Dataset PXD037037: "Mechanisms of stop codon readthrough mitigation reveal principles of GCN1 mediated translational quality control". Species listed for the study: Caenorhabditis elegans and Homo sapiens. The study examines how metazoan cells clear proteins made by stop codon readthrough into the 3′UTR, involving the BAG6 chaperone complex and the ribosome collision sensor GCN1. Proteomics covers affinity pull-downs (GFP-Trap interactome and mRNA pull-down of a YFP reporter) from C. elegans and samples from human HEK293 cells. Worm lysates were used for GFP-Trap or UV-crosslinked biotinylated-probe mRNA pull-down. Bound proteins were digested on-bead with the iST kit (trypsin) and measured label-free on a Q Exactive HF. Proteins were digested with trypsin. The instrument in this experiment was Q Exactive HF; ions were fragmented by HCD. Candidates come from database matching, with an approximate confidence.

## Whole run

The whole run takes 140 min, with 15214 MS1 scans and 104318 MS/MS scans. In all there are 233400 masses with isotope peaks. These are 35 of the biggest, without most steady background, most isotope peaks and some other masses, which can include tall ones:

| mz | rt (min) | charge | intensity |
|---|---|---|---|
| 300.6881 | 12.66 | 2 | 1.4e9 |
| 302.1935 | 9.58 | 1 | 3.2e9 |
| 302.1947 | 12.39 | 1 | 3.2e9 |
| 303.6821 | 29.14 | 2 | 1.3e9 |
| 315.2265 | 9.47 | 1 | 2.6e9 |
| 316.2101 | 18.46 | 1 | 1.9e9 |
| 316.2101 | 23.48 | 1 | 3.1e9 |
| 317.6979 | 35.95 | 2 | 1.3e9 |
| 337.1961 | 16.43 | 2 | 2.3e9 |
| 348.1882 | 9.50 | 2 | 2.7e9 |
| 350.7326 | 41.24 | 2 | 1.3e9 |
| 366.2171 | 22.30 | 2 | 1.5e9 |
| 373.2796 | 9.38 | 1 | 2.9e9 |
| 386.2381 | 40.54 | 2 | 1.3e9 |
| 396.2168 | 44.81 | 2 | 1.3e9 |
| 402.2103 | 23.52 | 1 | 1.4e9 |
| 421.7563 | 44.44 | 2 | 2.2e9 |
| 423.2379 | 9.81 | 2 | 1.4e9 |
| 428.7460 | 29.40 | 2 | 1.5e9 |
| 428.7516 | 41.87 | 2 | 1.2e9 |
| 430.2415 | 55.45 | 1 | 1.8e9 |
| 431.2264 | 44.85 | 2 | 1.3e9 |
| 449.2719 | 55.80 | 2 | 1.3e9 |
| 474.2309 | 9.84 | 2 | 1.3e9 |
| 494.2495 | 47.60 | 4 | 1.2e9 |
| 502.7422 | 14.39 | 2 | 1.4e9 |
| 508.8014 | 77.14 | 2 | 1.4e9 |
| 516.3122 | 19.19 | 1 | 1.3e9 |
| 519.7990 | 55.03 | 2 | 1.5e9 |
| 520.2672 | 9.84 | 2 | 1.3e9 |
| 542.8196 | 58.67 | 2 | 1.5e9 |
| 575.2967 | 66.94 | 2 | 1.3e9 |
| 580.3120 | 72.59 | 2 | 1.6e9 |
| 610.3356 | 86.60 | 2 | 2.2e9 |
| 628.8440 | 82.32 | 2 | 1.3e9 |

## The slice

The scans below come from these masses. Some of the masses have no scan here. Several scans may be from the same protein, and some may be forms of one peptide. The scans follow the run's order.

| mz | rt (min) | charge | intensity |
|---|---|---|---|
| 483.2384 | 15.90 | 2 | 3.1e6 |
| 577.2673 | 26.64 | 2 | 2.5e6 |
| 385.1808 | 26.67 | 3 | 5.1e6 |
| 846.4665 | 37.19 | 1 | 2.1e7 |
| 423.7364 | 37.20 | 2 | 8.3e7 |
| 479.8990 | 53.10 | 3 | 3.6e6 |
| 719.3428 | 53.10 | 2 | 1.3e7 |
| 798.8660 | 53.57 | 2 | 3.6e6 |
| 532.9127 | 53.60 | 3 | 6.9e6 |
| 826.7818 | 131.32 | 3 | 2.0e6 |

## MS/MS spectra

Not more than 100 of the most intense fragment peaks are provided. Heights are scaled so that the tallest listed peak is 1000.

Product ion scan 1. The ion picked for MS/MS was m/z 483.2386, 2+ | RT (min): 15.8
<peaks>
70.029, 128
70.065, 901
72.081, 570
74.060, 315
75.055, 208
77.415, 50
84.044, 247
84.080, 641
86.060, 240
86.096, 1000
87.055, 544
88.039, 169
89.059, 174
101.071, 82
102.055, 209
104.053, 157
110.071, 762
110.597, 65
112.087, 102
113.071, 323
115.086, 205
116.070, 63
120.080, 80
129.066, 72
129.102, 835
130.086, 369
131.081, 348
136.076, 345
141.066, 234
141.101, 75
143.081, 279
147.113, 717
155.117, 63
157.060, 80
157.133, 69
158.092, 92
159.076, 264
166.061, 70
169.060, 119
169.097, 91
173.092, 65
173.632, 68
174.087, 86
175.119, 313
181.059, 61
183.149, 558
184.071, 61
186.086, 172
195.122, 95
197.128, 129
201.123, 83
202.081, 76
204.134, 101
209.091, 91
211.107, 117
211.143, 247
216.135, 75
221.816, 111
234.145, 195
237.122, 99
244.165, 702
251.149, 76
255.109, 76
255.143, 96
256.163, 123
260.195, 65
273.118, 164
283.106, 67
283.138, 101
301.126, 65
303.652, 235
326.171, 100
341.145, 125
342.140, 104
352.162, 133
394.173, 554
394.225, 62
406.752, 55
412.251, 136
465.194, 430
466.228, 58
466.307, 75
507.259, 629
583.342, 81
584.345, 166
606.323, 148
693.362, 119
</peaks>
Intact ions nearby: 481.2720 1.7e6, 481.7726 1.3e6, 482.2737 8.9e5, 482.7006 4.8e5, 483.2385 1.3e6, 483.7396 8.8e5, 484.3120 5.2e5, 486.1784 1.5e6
Fragment assignments: 72.081 immonium V; 74.060 immonium T; 84.080 immonium K-NH3; 86.096 immonium L/I; 87.055 immonium N; 129.102 y1-H2O; 130.086 y1-NH3; 131.081 a2; 141.066 b2-H2O; 147.113 y1; 159.076 b2; 216.135 y2-H2O; 234.145 y2; 255.109 b3-H2O; 273.118 b3; 342.140 b4-H2O; 394.173 y3; 507.259 y4; 606.323 y5; 693.362 y6
Best match: GTNSVIC(cam)SK
Match confidence: 99%
From: Small ribosomal subunit protein mS31 (MRPS31, Q92665, Homo sapiens)

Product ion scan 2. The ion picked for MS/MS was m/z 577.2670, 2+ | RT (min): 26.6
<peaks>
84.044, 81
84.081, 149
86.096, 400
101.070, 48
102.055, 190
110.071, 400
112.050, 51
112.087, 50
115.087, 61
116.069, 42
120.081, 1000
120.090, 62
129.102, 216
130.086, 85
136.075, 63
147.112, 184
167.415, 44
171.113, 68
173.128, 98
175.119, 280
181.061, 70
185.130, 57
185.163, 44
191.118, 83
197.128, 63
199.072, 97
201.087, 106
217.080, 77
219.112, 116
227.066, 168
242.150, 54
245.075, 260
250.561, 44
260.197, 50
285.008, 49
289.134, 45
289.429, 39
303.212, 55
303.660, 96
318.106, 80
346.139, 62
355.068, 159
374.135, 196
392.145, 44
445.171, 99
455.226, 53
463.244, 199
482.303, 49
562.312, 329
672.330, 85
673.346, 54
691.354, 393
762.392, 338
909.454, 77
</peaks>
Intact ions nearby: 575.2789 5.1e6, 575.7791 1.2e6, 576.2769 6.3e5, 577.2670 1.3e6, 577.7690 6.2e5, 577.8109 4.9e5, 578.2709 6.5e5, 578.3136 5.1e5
Fragment assignments: 84.044 immonium E-H2O; 84.081 immonium K-NH3; 102.055 a1; 112.087 immonium R-NH3; 120.081 immonium F; 175.119 y1; 191.118 int. FA-CO; 201.087 int. AE; 217.080 a2; 219.112 int. FA; 227.066 b2-H2O; 245.075 b2; 289.134 int. C(cam)K; 303.212 y2; 374.135 b3-H2O; 392.145 b3; 445.171 b4-H2O; 463.244 y3; 562.312 y4; 673.346 y5-H2O; 691.354 y5; 762.392 y6; 909.454 y7
Best match: EDFAEVC(cam)KR
Match confidence: 99%
From: Multiple myeloma tumor-associated protein 2 (MMTAG2, Q9BU76, Homo sapiens)

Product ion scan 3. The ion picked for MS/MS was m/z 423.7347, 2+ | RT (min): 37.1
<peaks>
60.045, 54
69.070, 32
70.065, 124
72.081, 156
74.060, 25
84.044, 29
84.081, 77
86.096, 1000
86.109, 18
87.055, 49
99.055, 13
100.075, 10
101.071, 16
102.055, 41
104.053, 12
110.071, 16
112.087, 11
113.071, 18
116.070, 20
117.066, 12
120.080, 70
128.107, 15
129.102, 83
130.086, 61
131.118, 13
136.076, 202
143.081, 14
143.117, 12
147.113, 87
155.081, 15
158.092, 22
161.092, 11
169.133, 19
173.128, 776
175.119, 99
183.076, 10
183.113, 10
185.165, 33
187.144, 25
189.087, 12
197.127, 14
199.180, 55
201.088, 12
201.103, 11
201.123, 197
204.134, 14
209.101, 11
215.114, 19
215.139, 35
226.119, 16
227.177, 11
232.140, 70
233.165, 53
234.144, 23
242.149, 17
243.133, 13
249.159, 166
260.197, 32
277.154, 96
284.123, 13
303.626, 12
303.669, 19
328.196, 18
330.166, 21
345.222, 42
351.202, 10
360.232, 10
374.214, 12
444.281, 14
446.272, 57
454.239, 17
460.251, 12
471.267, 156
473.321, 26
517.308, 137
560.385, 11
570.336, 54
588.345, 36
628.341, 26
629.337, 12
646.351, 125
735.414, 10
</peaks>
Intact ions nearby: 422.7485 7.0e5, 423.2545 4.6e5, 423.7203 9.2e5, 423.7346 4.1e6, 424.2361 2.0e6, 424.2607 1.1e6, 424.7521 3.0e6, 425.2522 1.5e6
Fragment assignments: 60.045 a1; 74.060 immonium T; 84.044 immonium E-H2O; 86.096 immonium L/I; 102.055 immonium E; 112.087 immonium R-NH3; 158.092 y1-NH3; 173.128 a2; 175.119 y1; 183.076 int. EA-H2O; 183.113 b2-H2O; 187.144 int. TL-CO; 197.127 int. TL-H2O; 201.088 int. EA; 201.123 b2; 215.114 y2-NH3; 215.139 int. TL; 232.140 y2; 243.133 int. LE; 328.196 y3-NH3; 330.166 b3; 345.222 y3; 446.272 y4; 517.308 y5; 628.341 y6-H2O; 646.351 y6
Best match: SLEATLGR
Match confidence: 99%
From: Small ribosomal subunit protein mS31 (MRPS31, Q92665, Homo sapiens)

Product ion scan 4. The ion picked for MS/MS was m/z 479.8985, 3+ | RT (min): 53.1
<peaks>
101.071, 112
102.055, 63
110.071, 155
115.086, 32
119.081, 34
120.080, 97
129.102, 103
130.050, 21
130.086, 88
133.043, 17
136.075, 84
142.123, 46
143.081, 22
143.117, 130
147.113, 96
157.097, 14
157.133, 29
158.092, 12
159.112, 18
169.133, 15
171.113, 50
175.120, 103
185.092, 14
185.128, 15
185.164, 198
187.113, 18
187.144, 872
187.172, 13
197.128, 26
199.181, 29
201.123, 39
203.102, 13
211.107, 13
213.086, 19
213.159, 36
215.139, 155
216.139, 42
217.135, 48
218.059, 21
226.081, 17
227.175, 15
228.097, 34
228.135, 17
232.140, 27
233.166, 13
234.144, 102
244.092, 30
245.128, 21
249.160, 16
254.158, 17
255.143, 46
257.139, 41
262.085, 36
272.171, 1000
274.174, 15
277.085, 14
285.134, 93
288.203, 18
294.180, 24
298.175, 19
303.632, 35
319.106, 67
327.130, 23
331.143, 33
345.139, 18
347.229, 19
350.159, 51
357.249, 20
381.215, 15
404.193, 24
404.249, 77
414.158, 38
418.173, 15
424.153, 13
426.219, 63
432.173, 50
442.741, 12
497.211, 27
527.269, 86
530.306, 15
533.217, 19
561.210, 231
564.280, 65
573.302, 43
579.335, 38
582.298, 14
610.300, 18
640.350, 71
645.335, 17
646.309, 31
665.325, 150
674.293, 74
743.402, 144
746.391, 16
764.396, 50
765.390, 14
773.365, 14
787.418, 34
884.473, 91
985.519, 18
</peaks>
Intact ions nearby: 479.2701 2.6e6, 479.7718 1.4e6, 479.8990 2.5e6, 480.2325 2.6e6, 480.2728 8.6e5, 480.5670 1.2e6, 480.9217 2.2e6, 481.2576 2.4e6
Fragment assignments: 102.055 immonium E; 110.071 immonium H; 120.080 immonium F; 129.102 y1-H2O; 130.086 y1-NH3; 133.043 immonium C(cam); 147.113 y1; 234.144 y2; 257.139 a2; 285.134 b2; 319.106 int. TC(cam)G; 331.143 int. C(cam)GL; 347.229 y3; 404.249 y4; 414.158 b3-H2O; 418.173 int. VTC(cam)G; 424.153 int. FM(ox)E; 432.173 b3; 497.211 b4-CH4SO; 533.217 a4; 561.210 b4; 564.280 y5; 610.300 b5-CH4SO; 665.325 y6; 674.293 b5; 746.391 y7-H2O; 764.396 y7; 773.365 b6
Best match: HFM(ox)ELVTC(cam)GLSK
Match confidence: 99%
From: Small ribosomal subunit protein mS31 (MRPS31, Q92665, Homo sapiens)

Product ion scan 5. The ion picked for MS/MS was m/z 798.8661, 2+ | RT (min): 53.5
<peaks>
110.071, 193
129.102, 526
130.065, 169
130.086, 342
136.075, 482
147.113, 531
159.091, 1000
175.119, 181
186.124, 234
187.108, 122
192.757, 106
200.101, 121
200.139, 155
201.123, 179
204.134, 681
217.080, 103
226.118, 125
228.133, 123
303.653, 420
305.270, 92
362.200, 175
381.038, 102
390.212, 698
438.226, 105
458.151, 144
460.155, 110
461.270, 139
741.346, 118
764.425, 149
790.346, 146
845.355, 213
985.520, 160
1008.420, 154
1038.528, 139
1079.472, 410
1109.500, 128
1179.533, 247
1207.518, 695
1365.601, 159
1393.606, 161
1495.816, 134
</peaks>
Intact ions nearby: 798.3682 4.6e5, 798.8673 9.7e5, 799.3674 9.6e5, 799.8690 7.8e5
Fragment assignments: 129.102 y1-H2O; 130.086 y1-NH3; 136.075 immonium Y; 147.113 y1; 159.091 immonium W; 186.124 y2-H2O; 187.108 y2-NH3; 200.101 int. AQ; 204.134 y2; 217.080 int. SE; 390.212 y3; 741.346 y12(2+); 790.346 p-NH3(2+); 845.355 b7; 1008.420 b8; 1079.472 b9; 1207.518 b10; 1365.601 a11; 1393.606 b11
Best match: DSERDELYAQWGK
Match confidence: 99%
From: BUD13 homolog (BUD13, Q9BRD0, Homo sapiens)

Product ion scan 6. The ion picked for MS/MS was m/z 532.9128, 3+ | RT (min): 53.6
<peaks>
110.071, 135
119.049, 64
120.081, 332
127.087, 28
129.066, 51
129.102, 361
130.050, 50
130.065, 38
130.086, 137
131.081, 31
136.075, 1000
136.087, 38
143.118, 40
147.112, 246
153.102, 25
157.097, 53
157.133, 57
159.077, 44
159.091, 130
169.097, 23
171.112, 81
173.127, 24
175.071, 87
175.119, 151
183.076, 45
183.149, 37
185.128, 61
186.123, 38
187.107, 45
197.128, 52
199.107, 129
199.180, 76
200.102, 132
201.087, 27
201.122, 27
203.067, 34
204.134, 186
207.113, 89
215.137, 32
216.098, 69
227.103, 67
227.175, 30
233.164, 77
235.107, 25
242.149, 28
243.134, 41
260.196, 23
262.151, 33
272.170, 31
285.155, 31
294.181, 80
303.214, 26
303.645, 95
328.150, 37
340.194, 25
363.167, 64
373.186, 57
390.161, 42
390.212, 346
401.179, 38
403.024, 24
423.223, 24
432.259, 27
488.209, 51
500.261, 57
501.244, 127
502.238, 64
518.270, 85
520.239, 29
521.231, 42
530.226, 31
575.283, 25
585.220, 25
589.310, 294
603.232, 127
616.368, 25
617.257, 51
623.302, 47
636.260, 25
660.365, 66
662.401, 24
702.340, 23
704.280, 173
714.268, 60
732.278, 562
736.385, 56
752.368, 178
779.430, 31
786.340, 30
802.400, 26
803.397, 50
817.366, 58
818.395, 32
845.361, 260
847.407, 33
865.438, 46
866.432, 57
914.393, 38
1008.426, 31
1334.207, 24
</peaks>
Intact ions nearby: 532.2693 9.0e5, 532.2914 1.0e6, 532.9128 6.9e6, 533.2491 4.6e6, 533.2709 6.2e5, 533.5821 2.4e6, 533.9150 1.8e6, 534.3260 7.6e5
The same neutral mass as scan 5, in a different charge state and at about the same time. The peaks in common include that scan's b7, b8, y1, y2 and y3.
Fragment assignments: 129.102 y1-H2O; 130.086 y1-NH3; 136.075 immonium Y; 147.112 y1; 159.091 immonium W; 175.071 a2; 186.123 y2-H2O; 187.107 y2-NH3; 200.102 int. AQ; 203.067 b2; 204.134 y2; 207.113 int. YA-CO; 215.137 int. EL-CO; 235.107 int. YA; 243.134 int. EL; 363.167 int. YAQ; 373.186 y3-NH3; 390.212 y3; 401.179 int. ERD; 488.209 b4; 500.261 y4-H2O; 501.244 y4-NH3; 518.270 y4; 585.220 b5-H2O; 589.310 y5; 603.232 b5; 704.280 a6; 714.268 b6-H2O; 732.278 b6; 752.368 y6; 817.366 a7; 845.361 b7; 1008.426 b8
Best match: DSERDELYAQWGK
Match confidence: 99%
From: BUD13 homolog (BUD13, Q9BRD0, Homo sapiens)
Looks chimeric with: TPELAEEFK [z=2] - 199.107 b2; 294.181 y2; 328.150 b3; 423.223 y3; 623.302 y5; 736.385 y6

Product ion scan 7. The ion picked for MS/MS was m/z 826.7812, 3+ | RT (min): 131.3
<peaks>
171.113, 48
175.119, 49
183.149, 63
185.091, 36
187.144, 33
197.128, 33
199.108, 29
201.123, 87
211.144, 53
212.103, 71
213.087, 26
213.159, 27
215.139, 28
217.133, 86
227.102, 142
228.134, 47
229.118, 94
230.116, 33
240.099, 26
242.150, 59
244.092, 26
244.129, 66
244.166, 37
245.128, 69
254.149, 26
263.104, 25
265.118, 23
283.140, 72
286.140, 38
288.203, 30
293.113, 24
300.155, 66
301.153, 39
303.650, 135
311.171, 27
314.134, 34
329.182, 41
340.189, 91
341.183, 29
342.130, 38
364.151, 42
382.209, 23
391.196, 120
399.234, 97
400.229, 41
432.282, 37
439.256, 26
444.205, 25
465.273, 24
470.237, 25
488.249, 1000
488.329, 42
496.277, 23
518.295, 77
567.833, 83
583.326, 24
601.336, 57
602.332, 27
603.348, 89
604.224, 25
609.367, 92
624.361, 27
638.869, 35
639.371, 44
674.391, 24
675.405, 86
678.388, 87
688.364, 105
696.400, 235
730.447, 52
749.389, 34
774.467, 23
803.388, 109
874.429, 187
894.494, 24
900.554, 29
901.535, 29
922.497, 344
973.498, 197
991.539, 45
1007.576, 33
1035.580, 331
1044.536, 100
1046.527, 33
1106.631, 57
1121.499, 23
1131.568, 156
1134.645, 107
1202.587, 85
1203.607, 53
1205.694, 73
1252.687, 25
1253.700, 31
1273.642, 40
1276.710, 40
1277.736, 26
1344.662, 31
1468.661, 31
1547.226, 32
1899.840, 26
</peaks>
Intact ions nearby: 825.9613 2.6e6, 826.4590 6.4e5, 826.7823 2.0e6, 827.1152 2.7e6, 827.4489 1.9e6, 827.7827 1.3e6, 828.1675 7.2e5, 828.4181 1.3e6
Fragment assignments: 171.113 int. VA; 183.149 int. PL-CO; 185.091 int. SP; 201.123 int. LS; 211.144 int. PL; 213.159 int. LV; 217.133 int. PF-CO; 227.102 y2-NH3; 242.150 int. VAA; 244.129 y2; 245.128 int. PF; 286.140 int. VAD; 314.134 int. SPE; 329.182 int. ASAV; 340.189 b6-NH3(2+); 382.209 b3-NH3; 391.196 y3; 399.234 b3; 439.256 int. PELV; 470.237 y4-H2O; 488.249 y4; 518.295 b9(2+); 567.833 b10(2+); 583.326 y5-H2O; 601.336 y5; 603.348 b11(2+); 609.367 b5; 638.869 b12(2+); 639.371 b12(2+) isotope; 674.391 b13(2+); 678.388 b6-H2O; 688.364 y6; 696.400 b6; 803.388 y7; 874.429 y8; 922.497 b8; 973.498 y9; 1035.580 b9; 1044.536 y10; 1131.568 y11; 1134.645 b10; 1202.587 y12; 1205.694 b11; 1273.642 y13; 1276.710 b12; 1344.662 y14
Best match: RIEPLSPELVAAASAVADSLPFD(-h2o)K
Match confidence: 90%
From: Small ribosomal subunit protein mS31 (MRPS31, Q92665, Homo sapiens)

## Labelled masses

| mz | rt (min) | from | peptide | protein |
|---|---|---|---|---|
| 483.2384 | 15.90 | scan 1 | GTNSVIC(cam)SK | MRPS31 |
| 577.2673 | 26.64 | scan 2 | EDFAEVC(cam)KR | MMTAG2 |
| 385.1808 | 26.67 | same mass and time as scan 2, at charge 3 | EDFAEVC(cam)KR | MMTAG2 |
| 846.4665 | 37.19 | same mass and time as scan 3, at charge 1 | SLEATLGR | MRPS31 |
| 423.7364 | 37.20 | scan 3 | SLEATLGR | MRPS31 |
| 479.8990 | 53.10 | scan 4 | HFM(ox)ELVTC(cam)GLSK | MRPS31 |
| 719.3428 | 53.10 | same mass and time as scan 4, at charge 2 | HFM(ox)ELVTC(cam)GLSK | MRPS31 |
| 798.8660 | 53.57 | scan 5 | DSERDELYAQWGK | BUD13 |
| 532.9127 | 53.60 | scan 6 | DSERDELYAQWGK | BUD13 |
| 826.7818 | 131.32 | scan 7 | RIEPLSPELVAAASAVADSLPFD(-h2o)K | MRPS31 |

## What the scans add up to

- Scans 1, 3, 4 and 7: 4 peptides of Small ribosomal subunit protein mS31 (MRPS31, Q92665, Homo sapiens). These scans cover residues 61-69, 128-135, 147-170 and 349-360 of its 395 residues.